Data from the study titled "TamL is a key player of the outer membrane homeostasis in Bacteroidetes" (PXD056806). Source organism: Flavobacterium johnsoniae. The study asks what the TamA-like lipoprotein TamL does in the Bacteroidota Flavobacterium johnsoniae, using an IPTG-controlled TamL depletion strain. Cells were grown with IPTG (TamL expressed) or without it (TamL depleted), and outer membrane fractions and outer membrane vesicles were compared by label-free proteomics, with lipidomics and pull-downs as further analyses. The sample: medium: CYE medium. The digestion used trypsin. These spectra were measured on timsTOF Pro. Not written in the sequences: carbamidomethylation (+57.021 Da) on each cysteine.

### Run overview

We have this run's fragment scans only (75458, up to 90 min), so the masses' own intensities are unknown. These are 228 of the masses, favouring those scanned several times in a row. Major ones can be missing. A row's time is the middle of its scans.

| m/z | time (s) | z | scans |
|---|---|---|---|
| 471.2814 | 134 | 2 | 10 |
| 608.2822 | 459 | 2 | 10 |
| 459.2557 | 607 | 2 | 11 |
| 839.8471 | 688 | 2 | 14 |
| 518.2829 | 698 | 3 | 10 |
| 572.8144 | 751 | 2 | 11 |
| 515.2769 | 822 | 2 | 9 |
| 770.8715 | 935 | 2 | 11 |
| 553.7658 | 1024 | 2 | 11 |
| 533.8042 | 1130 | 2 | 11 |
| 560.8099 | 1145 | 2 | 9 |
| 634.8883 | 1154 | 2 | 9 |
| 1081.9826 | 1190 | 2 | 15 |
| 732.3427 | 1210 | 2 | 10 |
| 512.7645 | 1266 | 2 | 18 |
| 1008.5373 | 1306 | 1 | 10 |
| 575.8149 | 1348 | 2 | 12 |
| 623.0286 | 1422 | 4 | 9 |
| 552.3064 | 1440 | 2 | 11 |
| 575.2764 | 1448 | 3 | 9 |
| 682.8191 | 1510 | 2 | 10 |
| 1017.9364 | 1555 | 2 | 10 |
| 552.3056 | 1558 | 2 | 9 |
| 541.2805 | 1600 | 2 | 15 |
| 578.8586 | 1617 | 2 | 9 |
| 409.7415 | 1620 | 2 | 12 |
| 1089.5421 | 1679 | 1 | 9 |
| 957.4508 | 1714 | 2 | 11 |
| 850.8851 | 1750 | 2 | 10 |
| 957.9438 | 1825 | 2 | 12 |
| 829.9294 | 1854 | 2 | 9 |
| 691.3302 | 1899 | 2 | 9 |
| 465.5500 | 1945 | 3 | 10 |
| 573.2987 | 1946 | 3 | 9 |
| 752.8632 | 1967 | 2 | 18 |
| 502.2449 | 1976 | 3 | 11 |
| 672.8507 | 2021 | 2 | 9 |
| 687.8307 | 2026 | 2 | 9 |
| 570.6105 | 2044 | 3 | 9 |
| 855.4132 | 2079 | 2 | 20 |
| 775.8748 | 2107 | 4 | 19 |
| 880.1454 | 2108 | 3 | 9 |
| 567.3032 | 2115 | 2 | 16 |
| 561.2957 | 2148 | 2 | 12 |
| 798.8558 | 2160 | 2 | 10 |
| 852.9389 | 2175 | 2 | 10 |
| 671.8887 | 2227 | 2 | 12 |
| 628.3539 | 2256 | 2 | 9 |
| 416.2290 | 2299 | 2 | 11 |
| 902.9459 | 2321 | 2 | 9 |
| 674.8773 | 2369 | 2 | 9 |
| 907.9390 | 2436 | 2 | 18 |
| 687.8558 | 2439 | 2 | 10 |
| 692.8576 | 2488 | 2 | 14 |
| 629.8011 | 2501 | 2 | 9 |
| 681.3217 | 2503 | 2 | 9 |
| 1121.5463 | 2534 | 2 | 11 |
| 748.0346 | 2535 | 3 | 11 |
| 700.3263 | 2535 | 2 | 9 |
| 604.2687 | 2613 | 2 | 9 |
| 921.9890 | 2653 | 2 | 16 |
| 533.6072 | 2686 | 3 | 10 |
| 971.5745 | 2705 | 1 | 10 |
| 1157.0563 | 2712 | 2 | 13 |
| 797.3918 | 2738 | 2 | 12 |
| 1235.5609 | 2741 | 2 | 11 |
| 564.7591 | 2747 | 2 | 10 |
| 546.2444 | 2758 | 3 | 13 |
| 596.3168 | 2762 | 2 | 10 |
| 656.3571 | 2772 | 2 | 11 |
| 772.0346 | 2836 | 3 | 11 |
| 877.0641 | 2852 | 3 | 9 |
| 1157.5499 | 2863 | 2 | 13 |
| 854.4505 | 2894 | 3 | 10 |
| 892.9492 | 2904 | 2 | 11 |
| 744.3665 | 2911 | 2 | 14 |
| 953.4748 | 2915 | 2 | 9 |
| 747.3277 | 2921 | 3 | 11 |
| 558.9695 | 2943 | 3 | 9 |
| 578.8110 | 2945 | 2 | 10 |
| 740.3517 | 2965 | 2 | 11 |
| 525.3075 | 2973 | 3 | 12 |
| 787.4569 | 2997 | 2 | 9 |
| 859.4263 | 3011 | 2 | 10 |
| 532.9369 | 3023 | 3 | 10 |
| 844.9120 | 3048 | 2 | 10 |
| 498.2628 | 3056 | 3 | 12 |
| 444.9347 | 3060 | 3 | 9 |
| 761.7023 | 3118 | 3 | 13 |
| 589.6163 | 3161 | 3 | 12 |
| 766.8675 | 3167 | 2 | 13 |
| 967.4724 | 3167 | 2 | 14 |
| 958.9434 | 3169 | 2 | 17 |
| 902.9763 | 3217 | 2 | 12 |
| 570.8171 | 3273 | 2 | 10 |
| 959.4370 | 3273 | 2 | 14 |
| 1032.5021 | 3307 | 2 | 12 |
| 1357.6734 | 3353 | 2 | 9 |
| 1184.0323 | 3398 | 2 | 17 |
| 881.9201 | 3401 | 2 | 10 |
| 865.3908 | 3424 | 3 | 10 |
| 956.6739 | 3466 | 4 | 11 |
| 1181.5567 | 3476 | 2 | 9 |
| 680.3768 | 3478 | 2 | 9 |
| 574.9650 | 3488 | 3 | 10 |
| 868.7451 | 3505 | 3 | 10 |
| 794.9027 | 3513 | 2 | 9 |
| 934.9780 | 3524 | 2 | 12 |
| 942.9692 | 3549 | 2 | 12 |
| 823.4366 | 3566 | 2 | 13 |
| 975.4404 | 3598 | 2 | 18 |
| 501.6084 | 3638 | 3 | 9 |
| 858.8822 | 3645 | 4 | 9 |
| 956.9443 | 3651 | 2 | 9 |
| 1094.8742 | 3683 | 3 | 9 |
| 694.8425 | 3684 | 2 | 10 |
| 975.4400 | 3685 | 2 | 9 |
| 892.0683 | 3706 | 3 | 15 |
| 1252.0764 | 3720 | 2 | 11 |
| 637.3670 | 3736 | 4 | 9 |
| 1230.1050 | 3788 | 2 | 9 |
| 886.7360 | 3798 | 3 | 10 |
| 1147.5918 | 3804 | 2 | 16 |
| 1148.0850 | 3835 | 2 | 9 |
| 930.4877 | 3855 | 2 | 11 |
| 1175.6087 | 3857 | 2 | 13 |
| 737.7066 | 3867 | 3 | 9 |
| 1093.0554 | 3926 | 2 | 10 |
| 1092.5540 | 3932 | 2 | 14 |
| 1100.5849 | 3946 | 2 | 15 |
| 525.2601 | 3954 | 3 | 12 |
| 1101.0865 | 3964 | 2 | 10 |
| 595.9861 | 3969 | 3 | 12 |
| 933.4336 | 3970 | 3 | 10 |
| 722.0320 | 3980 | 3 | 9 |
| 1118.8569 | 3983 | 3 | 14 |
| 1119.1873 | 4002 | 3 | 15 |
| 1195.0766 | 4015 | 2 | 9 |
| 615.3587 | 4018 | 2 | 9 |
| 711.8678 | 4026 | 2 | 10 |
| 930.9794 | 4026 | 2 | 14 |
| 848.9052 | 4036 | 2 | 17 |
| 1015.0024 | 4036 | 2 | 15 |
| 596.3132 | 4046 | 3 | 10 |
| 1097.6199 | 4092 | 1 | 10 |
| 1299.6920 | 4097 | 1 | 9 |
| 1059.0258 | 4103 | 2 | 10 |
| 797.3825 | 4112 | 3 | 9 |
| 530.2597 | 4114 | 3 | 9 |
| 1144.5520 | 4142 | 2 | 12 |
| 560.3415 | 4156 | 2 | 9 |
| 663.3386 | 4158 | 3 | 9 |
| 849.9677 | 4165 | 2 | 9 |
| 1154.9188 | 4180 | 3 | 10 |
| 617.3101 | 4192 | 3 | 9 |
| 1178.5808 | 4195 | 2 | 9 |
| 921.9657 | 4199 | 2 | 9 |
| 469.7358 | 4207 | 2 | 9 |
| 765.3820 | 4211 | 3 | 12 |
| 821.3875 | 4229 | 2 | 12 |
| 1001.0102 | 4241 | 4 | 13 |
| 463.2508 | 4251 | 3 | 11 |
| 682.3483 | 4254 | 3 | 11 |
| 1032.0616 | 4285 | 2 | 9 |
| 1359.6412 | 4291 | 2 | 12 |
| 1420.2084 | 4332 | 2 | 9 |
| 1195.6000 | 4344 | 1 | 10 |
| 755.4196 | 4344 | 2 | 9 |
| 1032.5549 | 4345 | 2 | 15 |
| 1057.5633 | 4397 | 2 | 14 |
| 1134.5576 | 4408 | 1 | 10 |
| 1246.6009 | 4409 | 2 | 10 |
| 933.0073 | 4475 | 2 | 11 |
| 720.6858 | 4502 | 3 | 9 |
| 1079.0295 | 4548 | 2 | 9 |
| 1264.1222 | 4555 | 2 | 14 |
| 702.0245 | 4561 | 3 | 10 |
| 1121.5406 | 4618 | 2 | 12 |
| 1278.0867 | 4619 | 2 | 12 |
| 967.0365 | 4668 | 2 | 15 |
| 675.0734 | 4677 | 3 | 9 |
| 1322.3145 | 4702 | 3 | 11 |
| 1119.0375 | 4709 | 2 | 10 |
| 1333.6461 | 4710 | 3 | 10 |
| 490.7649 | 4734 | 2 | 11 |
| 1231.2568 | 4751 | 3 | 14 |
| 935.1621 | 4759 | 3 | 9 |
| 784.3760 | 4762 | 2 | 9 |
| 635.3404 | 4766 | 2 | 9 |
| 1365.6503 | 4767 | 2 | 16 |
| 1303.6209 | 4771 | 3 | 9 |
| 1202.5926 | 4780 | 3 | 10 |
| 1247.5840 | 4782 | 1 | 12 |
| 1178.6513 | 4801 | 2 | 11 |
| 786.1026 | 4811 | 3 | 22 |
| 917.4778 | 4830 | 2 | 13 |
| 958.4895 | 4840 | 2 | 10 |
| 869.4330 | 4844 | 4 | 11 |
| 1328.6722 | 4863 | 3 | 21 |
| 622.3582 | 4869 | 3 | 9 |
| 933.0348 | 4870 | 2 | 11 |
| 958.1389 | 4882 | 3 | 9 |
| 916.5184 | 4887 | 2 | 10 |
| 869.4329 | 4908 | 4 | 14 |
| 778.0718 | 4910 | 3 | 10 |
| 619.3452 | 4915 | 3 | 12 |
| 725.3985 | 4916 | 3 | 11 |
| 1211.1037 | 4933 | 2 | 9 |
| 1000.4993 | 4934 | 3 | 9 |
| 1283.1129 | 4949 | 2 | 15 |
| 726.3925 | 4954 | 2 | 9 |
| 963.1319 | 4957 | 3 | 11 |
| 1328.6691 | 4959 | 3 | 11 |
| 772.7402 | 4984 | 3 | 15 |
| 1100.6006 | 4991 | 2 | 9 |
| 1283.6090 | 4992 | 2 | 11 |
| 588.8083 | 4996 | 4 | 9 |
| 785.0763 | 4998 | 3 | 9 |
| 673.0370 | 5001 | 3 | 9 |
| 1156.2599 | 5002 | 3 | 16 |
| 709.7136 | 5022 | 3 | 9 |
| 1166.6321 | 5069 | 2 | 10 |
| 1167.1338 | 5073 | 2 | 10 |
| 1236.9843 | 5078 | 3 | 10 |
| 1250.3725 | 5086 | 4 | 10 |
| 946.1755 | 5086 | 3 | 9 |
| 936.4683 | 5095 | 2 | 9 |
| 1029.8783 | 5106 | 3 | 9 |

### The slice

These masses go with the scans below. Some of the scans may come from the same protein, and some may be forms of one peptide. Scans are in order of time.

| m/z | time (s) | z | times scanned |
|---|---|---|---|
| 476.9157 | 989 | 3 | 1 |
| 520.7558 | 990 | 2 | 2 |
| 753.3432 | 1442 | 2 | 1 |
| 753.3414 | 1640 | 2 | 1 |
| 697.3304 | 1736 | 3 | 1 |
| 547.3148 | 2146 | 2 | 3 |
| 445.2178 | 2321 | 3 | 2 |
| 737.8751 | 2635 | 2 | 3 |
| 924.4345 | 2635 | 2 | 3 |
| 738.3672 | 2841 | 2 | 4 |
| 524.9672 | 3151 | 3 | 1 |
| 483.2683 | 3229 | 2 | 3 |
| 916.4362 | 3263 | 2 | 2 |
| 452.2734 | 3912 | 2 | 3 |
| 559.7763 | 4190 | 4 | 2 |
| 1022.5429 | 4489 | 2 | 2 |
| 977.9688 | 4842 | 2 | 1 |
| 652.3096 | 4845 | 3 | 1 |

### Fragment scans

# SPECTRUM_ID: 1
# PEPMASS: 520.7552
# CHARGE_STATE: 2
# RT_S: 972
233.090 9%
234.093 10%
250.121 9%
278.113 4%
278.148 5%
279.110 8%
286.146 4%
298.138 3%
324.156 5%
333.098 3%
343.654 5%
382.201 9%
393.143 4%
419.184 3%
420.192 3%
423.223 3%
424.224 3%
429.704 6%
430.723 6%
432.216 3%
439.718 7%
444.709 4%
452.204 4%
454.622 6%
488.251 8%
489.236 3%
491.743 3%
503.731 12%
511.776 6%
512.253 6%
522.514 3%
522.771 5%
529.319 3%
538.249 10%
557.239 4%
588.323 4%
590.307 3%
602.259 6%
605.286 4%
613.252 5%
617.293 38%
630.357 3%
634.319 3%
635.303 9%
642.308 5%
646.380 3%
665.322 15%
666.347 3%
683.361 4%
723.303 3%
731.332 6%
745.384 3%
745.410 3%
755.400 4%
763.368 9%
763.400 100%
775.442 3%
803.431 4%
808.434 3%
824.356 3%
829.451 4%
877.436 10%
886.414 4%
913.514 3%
Peak assignments:
- y3, 423.223
- y4, 538.249
- y5, 666.347
- y6, 763.400
- y6^2, 382.201
- y7, 877.436
- b2, 278.113
- y6-H2O, 745.384
- a2, 250.121
- int(PKDF), 488.251
- int(PKDFE), 617.293
Assignment: YNPKDFEK
Probability correct: 99%
Alternative assignments: none found
Protein: DUF4861 domain-containing protein (Fjoh_3122, A5FF84)

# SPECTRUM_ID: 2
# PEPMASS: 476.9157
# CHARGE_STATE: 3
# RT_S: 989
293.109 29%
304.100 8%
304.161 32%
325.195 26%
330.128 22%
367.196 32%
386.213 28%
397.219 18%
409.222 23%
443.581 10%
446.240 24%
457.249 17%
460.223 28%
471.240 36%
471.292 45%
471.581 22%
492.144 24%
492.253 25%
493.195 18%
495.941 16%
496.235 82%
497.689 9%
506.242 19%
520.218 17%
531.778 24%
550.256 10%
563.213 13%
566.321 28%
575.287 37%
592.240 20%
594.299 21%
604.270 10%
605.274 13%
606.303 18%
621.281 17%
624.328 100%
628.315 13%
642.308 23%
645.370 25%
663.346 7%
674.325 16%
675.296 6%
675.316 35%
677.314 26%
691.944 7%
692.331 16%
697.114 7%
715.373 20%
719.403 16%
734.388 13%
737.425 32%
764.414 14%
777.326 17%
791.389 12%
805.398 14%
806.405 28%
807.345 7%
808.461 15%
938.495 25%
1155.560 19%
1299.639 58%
Peak assignments:
- y3, 367.196
- y4, 496.235
- y5, 624.328
- y6, 737.425
- y7, 808.461
- b4, 492.253
- b5, 621.281
- b6, 692.331
- b7, 805.398
- b9^2, 531.778
- y5-NH3^2, 304.161
- y6-H2O, 719.403
- y10-H2O^2, 606.303
- y11-NH3^2, 642.308
- b5-NH3, 604.270
- b6-H2O, 674.325
- b6-NH3, 675.296
- prec-NH3^3, 471.240
- int(EEA), 330.128
- int(AYEE), 493.195
Assignment: KAYEEAIKEGYK
Probability correct: 99%
Alternative assignments: none found
Protein: S-adenosylmethionine:tRNA ribosyltransferase-isomerase (queA, A5FMM5)

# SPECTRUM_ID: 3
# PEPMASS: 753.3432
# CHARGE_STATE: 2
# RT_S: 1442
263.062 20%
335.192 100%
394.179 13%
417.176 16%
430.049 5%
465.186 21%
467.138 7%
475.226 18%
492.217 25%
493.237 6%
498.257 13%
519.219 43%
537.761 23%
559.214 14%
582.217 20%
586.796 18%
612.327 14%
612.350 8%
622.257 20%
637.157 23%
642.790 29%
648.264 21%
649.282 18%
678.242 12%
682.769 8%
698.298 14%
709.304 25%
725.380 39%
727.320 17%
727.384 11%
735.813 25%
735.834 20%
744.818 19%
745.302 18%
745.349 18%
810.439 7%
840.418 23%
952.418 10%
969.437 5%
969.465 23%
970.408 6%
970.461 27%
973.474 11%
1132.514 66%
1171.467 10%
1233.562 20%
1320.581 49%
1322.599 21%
Peak assignments:
- y3, 335.192
- y4, 498.257
- y6, 725.380
- y7, 840.418
- y8, 969.465
- y9, 1132.514
- y10, 1233.562
- y11, 1320.581
- y8-NH3, 952.418
- b5-H2O, 519.219
- b6-H2O, 648.264
- prec-NH3^2, 744.818
- y8 M+1, 970.461
Assignment: GQSTYEN(deam)NLYSTK
Probability correct: 90%
Alternative assignments: GQSTYENN(deam)LYSTK (prob. 10%)
The fragments leave the site open.
Protein: TonB-dependent siderophore receptor (Fjoh_4039, A5FCM0)

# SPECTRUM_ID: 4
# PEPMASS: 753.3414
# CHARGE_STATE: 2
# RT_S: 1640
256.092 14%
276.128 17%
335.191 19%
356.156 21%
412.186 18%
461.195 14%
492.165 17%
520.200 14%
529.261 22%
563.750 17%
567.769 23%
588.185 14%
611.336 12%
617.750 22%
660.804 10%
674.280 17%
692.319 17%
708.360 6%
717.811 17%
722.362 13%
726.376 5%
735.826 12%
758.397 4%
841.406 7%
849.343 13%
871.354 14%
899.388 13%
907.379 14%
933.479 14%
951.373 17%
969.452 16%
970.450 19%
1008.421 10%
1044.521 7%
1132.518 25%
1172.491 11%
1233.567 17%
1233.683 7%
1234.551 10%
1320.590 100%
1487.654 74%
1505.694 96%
The same precursor as scan 3, but 3 min later. A modification may sit on another residue here, which would move the fragments between the two sites. Recurring here: that scan's y3, y8, y9, y10 and y11.
Peak assignments:
- y3, 335.191
- y5, 611.336
- y6, 726.376
- y8, 969.452
- y9, 1132.518
- y10, 1233.567
- y11, 1320.590
- y11^2, 660.804
- b9, 1008.421
- y6-H2O, 708.360
- b3-NH3, 256.092
- b4-H2O, 356.156
- b5-NH3, 520.200
- y8 M+1, 970.450
Assignment: GQSTYENN(deam)LYSTK
Probability correct: 85%
Alternative assignments: GQSTYEN(deam)NLYSTK (prob. 10%)
The fragments leave the site open.
Protein: TonB-dependent siderophore receptor (Fjoh_4039, A5FCM0)

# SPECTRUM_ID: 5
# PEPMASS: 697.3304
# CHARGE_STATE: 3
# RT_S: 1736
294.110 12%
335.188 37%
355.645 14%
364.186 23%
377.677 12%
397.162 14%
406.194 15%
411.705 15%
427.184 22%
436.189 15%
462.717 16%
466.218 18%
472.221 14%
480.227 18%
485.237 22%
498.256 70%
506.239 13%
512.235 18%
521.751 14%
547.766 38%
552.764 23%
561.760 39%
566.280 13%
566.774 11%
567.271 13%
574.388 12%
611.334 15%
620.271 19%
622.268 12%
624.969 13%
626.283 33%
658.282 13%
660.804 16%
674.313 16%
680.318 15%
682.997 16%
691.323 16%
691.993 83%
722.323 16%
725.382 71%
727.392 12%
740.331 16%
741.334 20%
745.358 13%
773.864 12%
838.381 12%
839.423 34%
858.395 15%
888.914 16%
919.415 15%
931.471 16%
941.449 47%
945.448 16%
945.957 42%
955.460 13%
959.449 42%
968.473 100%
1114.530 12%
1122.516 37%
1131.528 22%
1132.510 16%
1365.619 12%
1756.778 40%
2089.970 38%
Against scan 3, this peptide measures about 584.30 Da heavier. Recurring here: that scan's y3, y4 and y6.
Peak assignments:
- y3, 335.188
- y4, 498.256
- y5, 611.334
- y6, 725.382
- y7, 839.423
- y8, 968.473
- y9, 1131.528
- y9^2, 566.280
- b8, 858.395
- b9, 959.449
- b9^2, 480.227
- b10, 1122.516
- b10^2, 561.760
- b11^2, 626.283
- b12, 1365.619
- b13^2, 740.331
- y7-NH3^2, 411.705
- b7-NH3^2, 377.677
- b9-H2O, 941.449
- b10-H2O^2, 552.764
- b12-H2O^2, 674.313
- prec-H2O^3, 691.323
- prec, 2089.970
- int(LYS), 364.186
Assignment: SNLDRGQSTYENNLYSTK
Probability correct: 90%
Alternative assignments: none found
Protein: TonB-dependent siderophore receptor (Fjoh_4039, A5FCM0)

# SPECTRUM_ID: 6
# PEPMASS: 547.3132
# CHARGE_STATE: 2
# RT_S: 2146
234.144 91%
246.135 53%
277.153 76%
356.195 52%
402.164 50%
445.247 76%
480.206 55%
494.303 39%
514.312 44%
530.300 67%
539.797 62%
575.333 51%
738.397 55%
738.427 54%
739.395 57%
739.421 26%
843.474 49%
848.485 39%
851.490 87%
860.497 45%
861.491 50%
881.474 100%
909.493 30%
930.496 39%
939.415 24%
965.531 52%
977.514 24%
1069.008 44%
Peak assignments:
- y2, 234.144
- y5, 575.333
- y6, 738.397
- y7, 851.490
- y8, 965.531
- b7, 860.497
- b7-NH3, 843.474
- b8-NH3, 930.496
Assignment: KNLYLLDSK
Probability correct: 99%
Alternative assignments: none found
Protein: TonB-dependent siderophore receptor (Fjoh_4039, A5FCM0)

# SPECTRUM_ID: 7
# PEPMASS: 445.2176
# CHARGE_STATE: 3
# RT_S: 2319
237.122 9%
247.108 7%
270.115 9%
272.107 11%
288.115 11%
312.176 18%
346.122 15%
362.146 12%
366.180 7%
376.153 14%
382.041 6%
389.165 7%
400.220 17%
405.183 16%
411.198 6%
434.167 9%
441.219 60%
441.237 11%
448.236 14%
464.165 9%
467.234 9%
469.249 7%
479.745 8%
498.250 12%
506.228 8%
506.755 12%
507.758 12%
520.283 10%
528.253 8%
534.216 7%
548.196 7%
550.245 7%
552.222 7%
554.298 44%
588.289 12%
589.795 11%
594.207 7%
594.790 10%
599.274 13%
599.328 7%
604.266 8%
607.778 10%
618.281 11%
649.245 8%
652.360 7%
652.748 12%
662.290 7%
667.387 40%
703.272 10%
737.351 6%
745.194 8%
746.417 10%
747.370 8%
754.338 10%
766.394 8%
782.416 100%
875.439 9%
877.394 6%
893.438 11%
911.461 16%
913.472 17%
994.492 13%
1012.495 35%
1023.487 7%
Peak assignments:
- y2, 312.176
- y3, 441.219
- y4, 554.298
- y5, 667.387
- y6, 782.416
- y7, 911.461
- y8, 1012.495
- y8^2, 506.755
- y9^2, 588.289
- b5, 552.222
- b8, 893.438
- y8-H2O, 994.492
- y8-NH3^2, 498.250
- b4-H2O, 405.183
- b5-H2O, 534.216
- b6-H2O, 649.245
- int(TED), 346.122
Assignment: TGYTEDLLEHR
Probability correct: 99%
Alternative assignments: none found
Protein: TonB-dependent siderophore receptor (Fjoh_4039, A5FCM0)

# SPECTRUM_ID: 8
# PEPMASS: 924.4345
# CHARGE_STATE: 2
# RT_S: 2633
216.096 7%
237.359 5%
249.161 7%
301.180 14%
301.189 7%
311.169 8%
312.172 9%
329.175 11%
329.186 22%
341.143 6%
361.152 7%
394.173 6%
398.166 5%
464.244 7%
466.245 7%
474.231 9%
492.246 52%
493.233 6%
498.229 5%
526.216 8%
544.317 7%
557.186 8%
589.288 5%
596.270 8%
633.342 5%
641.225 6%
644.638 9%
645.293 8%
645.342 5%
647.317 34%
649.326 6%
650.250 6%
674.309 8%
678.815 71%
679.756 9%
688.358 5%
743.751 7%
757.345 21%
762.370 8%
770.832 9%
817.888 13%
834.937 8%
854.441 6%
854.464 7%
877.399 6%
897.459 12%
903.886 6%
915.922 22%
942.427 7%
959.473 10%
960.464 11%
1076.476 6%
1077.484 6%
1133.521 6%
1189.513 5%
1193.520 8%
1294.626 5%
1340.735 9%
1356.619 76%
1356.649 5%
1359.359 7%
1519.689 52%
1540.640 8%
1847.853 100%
Peak assignments:
- y5, 647.317
- y8, 959.473
- y12, 1356.619
- y12^2, 678.815
- y13, 1519.689
- b2, 216.096
- b3, 329.186
- b4, 492.246
- b5, 589.288
- y8-NH3, 942.427
- b3-H2O, 311.169
- b4-H2O, 474.231
- b7-NH3, 757.345
- a3, 301.189
- prec-NH3^2, 915.922
- prec, 1847.853
- int(PAND), 398.166
- int(PANDPT), 596.270
Assignment: NTLYPANDPTNPDLM(ox)R
Probability correct: 90%
Alternative assignments: none found
Protein: TonB-dependent siderophore receptor (Fjoh_4039, A5FCM0)

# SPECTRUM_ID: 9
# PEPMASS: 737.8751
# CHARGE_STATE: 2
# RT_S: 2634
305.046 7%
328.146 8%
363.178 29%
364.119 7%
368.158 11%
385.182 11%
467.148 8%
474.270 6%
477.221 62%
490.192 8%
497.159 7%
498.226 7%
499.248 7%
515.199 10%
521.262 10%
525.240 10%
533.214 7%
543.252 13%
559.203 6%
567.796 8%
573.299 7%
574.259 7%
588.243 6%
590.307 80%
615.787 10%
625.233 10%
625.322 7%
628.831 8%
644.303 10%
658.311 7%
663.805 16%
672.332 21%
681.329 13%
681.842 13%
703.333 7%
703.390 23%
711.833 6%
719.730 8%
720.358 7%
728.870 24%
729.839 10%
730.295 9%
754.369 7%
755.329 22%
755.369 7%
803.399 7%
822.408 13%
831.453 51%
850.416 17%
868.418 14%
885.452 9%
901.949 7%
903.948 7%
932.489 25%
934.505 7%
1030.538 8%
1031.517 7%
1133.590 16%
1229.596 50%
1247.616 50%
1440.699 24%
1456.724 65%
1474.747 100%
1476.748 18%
Peak assignments:
- y3, 363.178
- y4, 477.221
- y5, 590.307
- y6, 703.390
- y7, 831.453
- y8, 932.489
- y10, 1133.590
- y12, 1247.616
- y13^2, 681.329
- b6, 543.252
- b7, 644.303
- b9, 885.452
- y12-H2O, 1229.596
- y12-NH3^2, 615.787
- y13-H2O^2, 672.332
- b6-H2O, 525.240
- b8-NH3, 755.329
- b9-NH3, 868.418
- prec-H2O^2, 728.870
- prec, 1474.747
Assignment: INGGSNTQLLNGMR
Probability correct: 99%
Alternative assignments: none found
Protein: TonB-dependent siderophore receptor (Fjoh_4039, A5FCM0)

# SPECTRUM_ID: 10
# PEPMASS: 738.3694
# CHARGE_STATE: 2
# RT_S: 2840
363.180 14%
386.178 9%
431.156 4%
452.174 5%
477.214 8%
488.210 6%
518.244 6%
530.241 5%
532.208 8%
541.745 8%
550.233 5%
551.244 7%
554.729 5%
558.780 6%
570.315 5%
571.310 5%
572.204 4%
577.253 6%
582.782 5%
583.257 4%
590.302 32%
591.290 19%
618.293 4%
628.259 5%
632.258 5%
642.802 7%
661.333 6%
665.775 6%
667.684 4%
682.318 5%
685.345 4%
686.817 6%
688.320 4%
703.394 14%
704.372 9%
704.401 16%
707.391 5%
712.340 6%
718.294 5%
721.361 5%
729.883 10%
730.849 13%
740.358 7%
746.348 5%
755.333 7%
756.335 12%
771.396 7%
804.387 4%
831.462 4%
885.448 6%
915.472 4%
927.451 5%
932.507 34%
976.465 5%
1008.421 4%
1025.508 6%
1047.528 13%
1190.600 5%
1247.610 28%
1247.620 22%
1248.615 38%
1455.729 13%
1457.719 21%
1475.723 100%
Against scan 9, this peptide measures about 0.99 Da heavier. The peaks in common include that scan's y3, y5, y6, y7, y8 and y12.
Peak assignments:
- y3, 363.180
- y5, 590.302
- y6, 703.394
- y7, 831.462
- y8, 932.507
- y11, 1190.600
- y12, 1247.620
- y8-NH3, 915.472
- y10-NH3^2, 558.780
- b7-NH3, 628.259
- b8-H2O, 755.333
- prec, 1475.723
Assignment: IN(deam)GGSNTQLLNGMR
Probability correct: 70%
Alternative assignments: INGGSN(deam)TQLLNGMR (prob. 25%)
The fragments leave the site open.
Protein: TonB-dependent siderophore receptor (Fjoh_4039, A5FCM0)

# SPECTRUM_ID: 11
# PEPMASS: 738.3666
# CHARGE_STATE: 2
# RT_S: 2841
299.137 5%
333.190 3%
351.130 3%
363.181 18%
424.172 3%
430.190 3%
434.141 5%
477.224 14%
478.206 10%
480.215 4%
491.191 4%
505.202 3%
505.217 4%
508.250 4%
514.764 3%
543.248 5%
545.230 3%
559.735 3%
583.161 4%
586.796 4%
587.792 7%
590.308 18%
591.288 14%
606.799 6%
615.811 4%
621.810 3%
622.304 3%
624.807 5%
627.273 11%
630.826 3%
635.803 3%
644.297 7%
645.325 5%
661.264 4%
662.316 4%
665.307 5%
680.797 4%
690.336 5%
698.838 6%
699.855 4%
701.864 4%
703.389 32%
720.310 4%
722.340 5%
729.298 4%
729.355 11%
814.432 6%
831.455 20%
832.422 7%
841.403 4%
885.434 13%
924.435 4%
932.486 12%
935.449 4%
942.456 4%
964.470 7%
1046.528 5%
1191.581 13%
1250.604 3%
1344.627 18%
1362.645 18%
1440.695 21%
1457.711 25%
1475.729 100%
Against scan 9, the neutral mass is about 0.98 Da heavier. Shared peaks include that scan's y3, y4, y5, y6, y7 and y8.
Peak assignments:
- y3, 363.181
- y4, 477.224
- y5, 590.308
- y6, 703.389
- y7, 831.455
- y8, 932.486
- y9, 1046.528
- y13, 1362.645
- b5, 430.190
- y7-NH3, 814.432
- y9-H2O^2, 514.764
- y11-H2O^2, 586.796
- y13-H2O, 1344.627
- b7-H2O, 627.273
- prec-H2O^2, 729.355
- prec, 1475.729
Assignment: IN(deam)GGSNTQLLNGMR
Probability correct: 85%
Alternative assignments: other (prob. 15%)
Protein: TonB-dependent siderophore receptor (Fjoh_4039, A5FCM0)

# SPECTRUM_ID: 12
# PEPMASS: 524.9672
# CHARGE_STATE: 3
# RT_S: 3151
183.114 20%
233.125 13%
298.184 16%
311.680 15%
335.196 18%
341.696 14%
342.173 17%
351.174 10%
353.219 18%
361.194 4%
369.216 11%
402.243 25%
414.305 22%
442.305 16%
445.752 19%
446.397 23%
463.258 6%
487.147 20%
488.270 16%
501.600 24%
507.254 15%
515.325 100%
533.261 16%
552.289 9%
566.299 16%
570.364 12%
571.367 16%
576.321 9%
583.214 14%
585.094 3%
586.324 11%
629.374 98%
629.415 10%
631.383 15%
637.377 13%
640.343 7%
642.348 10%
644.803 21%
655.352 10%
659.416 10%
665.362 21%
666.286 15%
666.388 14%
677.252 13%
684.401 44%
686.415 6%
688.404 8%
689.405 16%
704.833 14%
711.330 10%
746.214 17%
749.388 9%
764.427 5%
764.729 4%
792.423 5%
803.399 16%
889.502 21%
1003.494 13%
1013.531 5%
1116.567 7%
Peak assignments:
- y3, 402.243
- y4, 515.325
- y5, 629.374
- y6, 792.423
- y7, 889.502
- y9^2, 566.299
- b4, 442.305
- b5, 570.364
- b6, 684.401
- b10^2, 586.324
- b6-H2O, 666.388
- b7-NH3, 764.427
- a4, 414.305
Assignment: IKTVQNPYNLLNR
Probability correct: 99%
Alternative assignments: none found
Protein: Protein tas (Fjoh_0830, A5FLP8)

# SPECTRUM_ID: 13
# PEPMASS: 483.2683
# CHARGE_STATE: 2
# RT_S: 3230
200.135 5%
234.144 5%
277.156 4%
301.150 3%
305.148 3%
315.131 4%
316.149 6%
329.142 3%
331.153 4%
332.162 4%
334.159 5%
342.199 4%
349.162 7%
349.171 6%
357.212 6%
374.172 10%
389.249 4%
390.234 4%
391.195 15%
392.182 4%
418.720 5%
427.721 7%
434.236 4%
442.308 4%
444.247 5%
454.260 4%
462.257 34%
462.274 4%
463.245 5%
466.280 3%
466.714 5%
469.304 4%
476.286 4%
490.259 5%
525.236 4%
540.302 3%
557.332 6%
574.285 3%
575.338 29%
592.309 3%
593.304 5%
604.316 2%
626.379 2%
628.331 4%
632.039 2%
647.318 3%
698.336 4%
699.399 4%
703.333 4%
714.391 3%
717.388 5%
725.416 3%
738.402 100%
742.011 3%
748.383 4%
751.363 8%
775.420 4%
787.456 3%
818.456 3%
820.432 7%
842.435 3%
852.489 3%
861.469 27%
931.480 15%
Compared with scan 6, this peptide measures about 128.09 Da lighter. The peaks in common include scan 6's y2, y5 and y6.
Peak assignments:
- y2, 234.144
- y3, 349.171
- y4, 462.257
- y5, 575.338
- y6, 738.402
- b3, 391.195
- y4-H2O, 444.247
- y5-H2O, 557.332
- b3-NH3, 374.172
- int(LY), 277.156
- int(LDS), 316.149
- int(LLD), 342.199
Assignment: NLYLLDSK
Probability correct: 99%
Alternative assignments: none found
Protein: TonB-dependent siderophore receptor (Fjoh_4039, A5FCM0)

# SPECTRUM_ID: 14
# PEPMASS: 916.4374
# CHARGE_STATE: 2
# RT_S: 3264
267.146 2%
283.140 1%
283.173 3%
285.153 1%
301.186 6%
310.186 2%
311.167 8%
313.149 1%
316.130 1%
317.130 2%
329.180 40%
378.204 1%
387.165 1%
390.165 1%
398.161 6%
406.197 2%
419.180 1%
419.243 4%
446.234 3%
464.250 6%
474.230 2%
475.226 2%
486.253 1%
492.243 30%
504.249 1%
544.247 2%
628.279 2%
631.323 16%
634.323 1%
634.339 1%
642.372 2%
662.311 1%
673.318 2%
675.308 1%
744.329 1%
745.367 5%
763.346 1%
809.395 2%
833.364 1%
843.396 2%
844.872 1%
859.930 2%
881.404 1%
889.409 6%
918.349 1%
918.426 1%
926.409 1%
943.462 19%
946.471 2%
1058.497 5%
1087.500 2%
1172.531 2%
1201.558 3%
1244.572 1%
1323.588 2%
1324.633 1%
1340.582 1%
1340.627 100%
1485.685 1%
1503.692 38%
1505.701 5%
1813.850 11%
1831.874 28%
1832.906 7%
Against scan 8, the neutral mass is about 15.99 Da lighter. Recurring here: scan 8's b3 and b4. Shifted by that mass: that scan's y5 to 631.323, y8 to 943.462, y12 to 1340.627, y13 to 1503.692.
Peak assignments:
- y3, 419.243
- y5, 631.323
- y6, 745.367
- y8, 943.462
- y9, 1058.497
- y10, 1172.531
- y12, 1340.627
- y13, 1503.692
- b3, 329.180
- b4, 492.243
- b8, 889.409
- b10, 1087.500
- b11, 1201.558
- y12-NH3, 1323.588
- y12-NH3^2, 662.311
- y13-H2O, 1485.685
- b3-H2O, 311.167
- b4-H2O, 474.230
- b4-NH3, 475.226
- a3, 301.186
- a4, 464.250
- prec, 1831.874
- int(PAN), 283.140
- int(PTN), 313.149
- int(TLY), 378.204
Assignment: NTLYPANDPTNPDLMR
Probability correct: 99%
Alternative assignments: none found
Protein: TonB-dependent siderophore receptor (Fjoh_4039, A5FCM0)

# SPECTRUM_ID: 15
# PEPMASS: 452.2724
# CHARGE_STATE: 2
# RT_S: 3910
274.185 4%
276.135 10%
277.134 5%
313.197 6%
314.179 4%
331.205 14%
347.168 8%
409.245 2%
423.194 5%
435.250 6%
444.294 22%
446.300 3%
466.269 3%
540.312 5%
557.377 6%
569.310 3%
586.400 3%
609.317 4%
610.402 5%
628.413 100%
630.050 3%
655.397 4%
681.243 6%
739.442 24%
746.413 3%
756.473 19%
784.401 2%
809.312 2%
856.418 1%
Peak assignments:
- y2, 274.185
- y3, 331.205
- y4, 444.294
- y5, 557.377
- y6, 628.413
- y7, 756.473
- b2, 276.135
- b3, 347.168
- y3-H2O, 313.197
- y3-NH3, 314.179
- y7-NH3, 739.442
Assignment: FQALIGVR
Probability correct: 99%
Alternative assignments: none found
Protein: TonB-dependent siderophore receptor (Fjoh_4039, A5FCM0)

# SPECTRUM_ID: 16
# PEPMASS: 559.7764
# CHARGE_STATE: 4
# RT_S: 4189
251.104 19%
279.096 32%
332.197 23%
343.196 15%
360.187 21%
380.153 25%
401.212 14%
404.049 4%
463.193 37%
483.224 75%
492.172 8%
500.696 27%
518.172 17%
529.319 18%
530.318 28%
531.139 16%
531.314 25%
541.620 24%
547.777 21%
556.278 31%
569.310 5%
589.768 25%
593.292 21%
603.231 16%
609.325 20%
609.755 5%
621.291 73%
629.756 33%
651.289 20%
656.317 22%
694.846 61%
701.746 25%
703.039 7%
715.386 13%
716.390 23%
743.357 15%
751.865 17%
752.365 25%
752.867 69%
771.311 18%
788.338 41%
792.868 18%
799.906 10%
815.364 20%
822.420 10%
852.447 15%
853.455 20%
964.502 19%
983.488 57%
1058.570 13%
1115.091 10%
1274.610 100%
Peak assignments:
- y5, 715.386
- y6, 852.447
- y7, 983.488
- y8^2, 556.278
- y9, 1274.610
- y11^2, 751.865
- b3, 343.196
- b5, 621.291
- y11-NH3^2, 743.357
- a5, 593.292
- y11^2 M+1, 752.365
Assignment: LQTDYIDLYQMHWPERK
Probability correct: 99%
Alternative assignments: none found
Protein: Protein tas (Fjoh_0830, A5FLP8)

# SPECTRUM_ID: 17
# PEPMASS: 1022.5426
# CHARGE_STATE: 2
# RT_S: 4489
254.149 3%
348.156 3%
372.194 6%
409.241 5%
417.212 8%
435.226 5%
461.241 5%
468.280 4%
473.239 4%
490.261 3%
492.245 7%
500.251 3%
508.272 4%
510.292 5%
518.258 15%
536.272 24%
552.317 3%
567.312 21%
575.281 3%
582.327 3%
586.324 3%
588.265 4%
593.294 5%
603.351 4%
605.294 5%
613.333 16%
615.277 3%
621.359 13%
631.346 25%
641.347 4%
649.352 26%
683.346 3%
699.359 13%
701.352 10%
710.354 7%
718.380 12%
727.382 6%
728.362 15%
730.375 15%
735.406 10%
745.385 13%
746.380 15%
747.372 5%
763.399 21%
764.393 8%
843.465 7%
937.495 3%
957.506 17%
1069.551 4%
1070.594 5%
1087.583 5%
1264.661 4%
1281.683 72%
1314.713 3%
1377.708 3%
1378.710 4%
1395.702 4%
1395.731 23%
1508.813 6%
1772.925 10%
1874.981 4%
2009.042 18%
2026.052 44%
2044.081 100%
Peak assignments:
- y3, 409.241
- y4, 510.292
- y5, 567.312
- y6, 730.375
- y7, 843.465
- y8, 957.506
- y9, 1070.594
- y11, 1281.683
- y11^2, 641.347
- y12, 1395.731
- y13, 1508.813
- y15, 1772.925
- y16^2, 937.495
- b4, 435.226
- b5, 536.272
- b6, 649.352
- b7, 763.399
- b10, 1087.583
- b12, 1314.713
- y11-NH3, 1264.661
- y12-H2O, 1377.708
- y12-NH3, 1378.710
- b3-H2O, 254.149
- b4-H2O, 417.212
- b5-H2O, 518.258
- b6-H2O, 631.346
- b7-H2O, 745.385
- b7-NH3, 746.380
- a6, 621.359
- a7, 735.406
- prec, 2044.081
- int(YTLN), 492.245
- int(PNINL), 552.317
Assignment: GLTYTLNPNINLYGTYVK
Probability correct: 99%
Alternative assignments: none found
Protein: TonB-dependent siderophore receptor (Fjoh_4039, A5FCM0)

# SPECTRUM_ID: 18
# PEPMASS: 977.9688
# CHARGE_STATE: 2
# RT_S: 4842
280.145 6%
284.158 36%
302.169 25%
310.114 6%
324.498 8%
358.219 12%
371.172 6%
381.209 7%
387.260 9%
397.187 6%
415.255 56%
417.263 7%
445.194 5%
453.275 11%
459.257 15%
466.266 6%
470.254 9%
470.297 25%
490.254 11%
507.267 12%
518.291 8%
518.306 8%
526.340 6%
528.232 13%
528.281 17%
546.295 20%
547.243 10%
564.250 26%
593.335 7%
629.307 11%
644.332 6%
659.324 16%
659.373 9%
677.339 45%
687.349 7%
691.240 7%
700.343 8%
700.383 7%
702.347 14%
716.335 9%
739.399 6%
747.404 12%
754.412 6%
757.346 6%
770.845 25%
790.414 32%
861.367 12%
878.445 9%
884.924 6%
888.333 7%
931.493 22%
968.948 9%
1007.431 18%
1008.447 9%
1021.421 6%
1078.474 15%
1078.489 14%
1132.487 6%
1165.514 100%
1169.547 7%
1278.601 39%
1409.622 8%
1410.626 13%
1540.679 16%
Peak assignments:
- y6, 700.343
- y8, 1007.431
- y9, 1078.474
- y10, 1165.514
- y11, 1278.601
- y12, 1409.622
- y13, 1540.679
- y13^2, 770.845
- b3, 302.169
- b4, 415.255
- b5, 546.295
- b6, 677.339
- b7, 790.414
- b3-H2O, 284.158
- b5-H2O, 528.281
- b6-H2O, 659.324
- b13-H2O^2, 716.335
- a4, 387.260
- prec-H2O^2, 968.948
- int(GHD), 310.114
- y12 M+1, 1410.626
Assignment: STLLMMISAFCGHDLMK
Probability correct: 99%
Alternative assignments: none found
Protein: S-adenosylmethionine:tRNA ribosyltransferase-isomerase (queA, A5FMM5)

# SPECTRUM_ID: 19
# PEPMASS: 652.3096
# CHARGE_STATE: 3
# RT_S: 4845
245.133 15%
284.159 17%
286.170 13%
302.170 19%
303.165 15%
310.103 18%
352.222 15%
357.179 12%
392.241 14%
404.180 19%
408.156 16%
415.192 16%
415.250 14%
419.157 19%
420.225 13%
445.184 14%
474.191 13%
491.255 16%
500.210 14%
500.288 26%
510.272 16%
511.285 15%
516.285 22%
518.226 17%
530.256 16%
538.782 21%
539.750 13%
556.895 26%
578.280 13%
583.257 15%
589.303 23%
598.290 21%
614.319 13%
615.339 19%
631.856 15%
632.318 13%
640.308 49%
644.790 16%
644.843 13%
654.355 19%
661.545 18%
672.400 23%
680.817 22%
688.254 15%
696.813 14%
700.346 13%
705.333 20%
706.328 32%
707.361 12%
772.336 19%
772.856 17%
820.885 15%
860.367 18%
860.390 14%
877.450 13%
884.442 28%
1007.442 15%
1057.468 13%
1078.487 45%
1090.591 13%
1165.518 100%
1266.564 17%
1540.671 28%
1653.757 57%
Same neutral mass as scan 18, at another charge and at about the same time. Shared peaks include scan 18's b3, b4, y6, y8, y9, y10 and y13.
Peak assignments:
- y6, 700.346
- y7, 860.367
- y8, 1007.442
- y9, 1078.487
- y9^2, 539.750
- y10, 1165.518
- y10^2, 583.257
- y12^2, 705.333
- y13, 1540.671
- y14, 1653.757
- b3, 302.170
- b4, 415.250
- b8, 877.450
- y12-NH3^2, 696.813
- b3-H2O, 284.159
Assignment: STLLMMISAFCGHDLMK
Probability correct: 99%
Alternative assignments: none found
Protein: S-adenosylmethionine:tRNA ribosyltransferase-isomerase (queA, A5FMM5)

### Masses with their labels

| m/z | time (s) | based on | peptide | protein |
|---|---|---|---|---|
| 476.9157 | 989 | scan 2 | KAYEEAIKEGYK | queA |
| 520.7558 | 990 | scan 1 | YNPKDFEK | DUF4861 domain-containing protein (A5FF84) |
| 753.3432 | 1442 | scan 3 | GQSTYEN(deam)NLYSTK (site uncertain) | TonB-dependent siderophore receptor (A5FCM0) |
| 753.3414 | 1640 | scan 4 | GQSTYENN(deam)LYSTK (site uncertain) | TonB-dependent siderophore receptor (A5FCM0) |
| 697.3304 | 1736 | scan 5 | SNLDRGQSTYENNLYSTK | TonB-dependent siderophore receptor (A5FCM0) |
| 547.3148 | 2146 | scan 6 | KNLYLLDSK | TonB-dependent siderophore receptor (A5FCM0) |
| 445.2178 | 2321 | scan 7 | TGYTEDLLEHR | TonB-dependent siderophore receptor (A5FCM0) |
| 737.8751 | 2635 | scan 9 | INGGSNTQLLNGMR | TonB-dependent siderophore receptor (A5FCM0) |
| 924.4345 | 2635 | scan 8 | NTLYPANDPTNPDLM(ox)R | TonB-dependent siderophore receptor (A5FCM0) |
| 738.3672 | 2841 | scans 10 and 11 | IN(deam)GGSNTQLLNGMR | TonB-dependent siderophore receptor (A5FCM0) |
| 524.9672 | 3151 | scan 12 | IKTVQNPYNLLNR | Protein tas (A5FLP8) |
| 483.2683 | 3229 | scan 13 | NLYLLDSK | TonB-dependent siderophore receptor (A5FCM0) |
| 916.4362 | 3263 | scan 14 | NTLYPANDPTNPDLMR | TonB-dependent siderophore receptor (A5FCM0) |
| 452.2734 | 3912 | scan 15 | FQALIGVR | TonB-dependent siderophore receptor (A5FCM0) |
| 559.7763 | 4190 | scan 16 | LQTDYIDLYQMHWPERK | Protein tas (A5FLP8) |
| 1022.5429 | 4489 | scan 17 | GLTYTLNPNINLYGTYVK | TonB-dependent siderophore receptor (A5FCM0) |
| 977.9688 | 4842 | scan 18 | STLLMMISAFCGHDLMK | queA |
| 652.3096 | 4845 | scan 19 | STLLMMISAFCGHDLMK | queA |

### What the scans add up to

- Scans 2, 18 and 19: 2 peptides of S-adenosylmethionine:tRNA ribosyltransferase-isomerase (queA, A5FMM5). These scans cover residues 310-338 of its 349 residues.
- Scans 3, 4, 5, 6, 7, 8, 9, 10, 11, 13, 14, 15 and 17: 9 peptides of TonB-dependent siderophore receptor (Fjoh_4039, A5FCM0). These scans cover residues 181-194, 322-339, 379-389, 480-488, 543-550, 578-595 and 648-663 of its 814 residues.
- Scans 12 and 16: 2 peptides of Protein tas (Fjoh_0830, A5FLP8). These scans cover residues 120-136 and 200-212 of its 345 residues.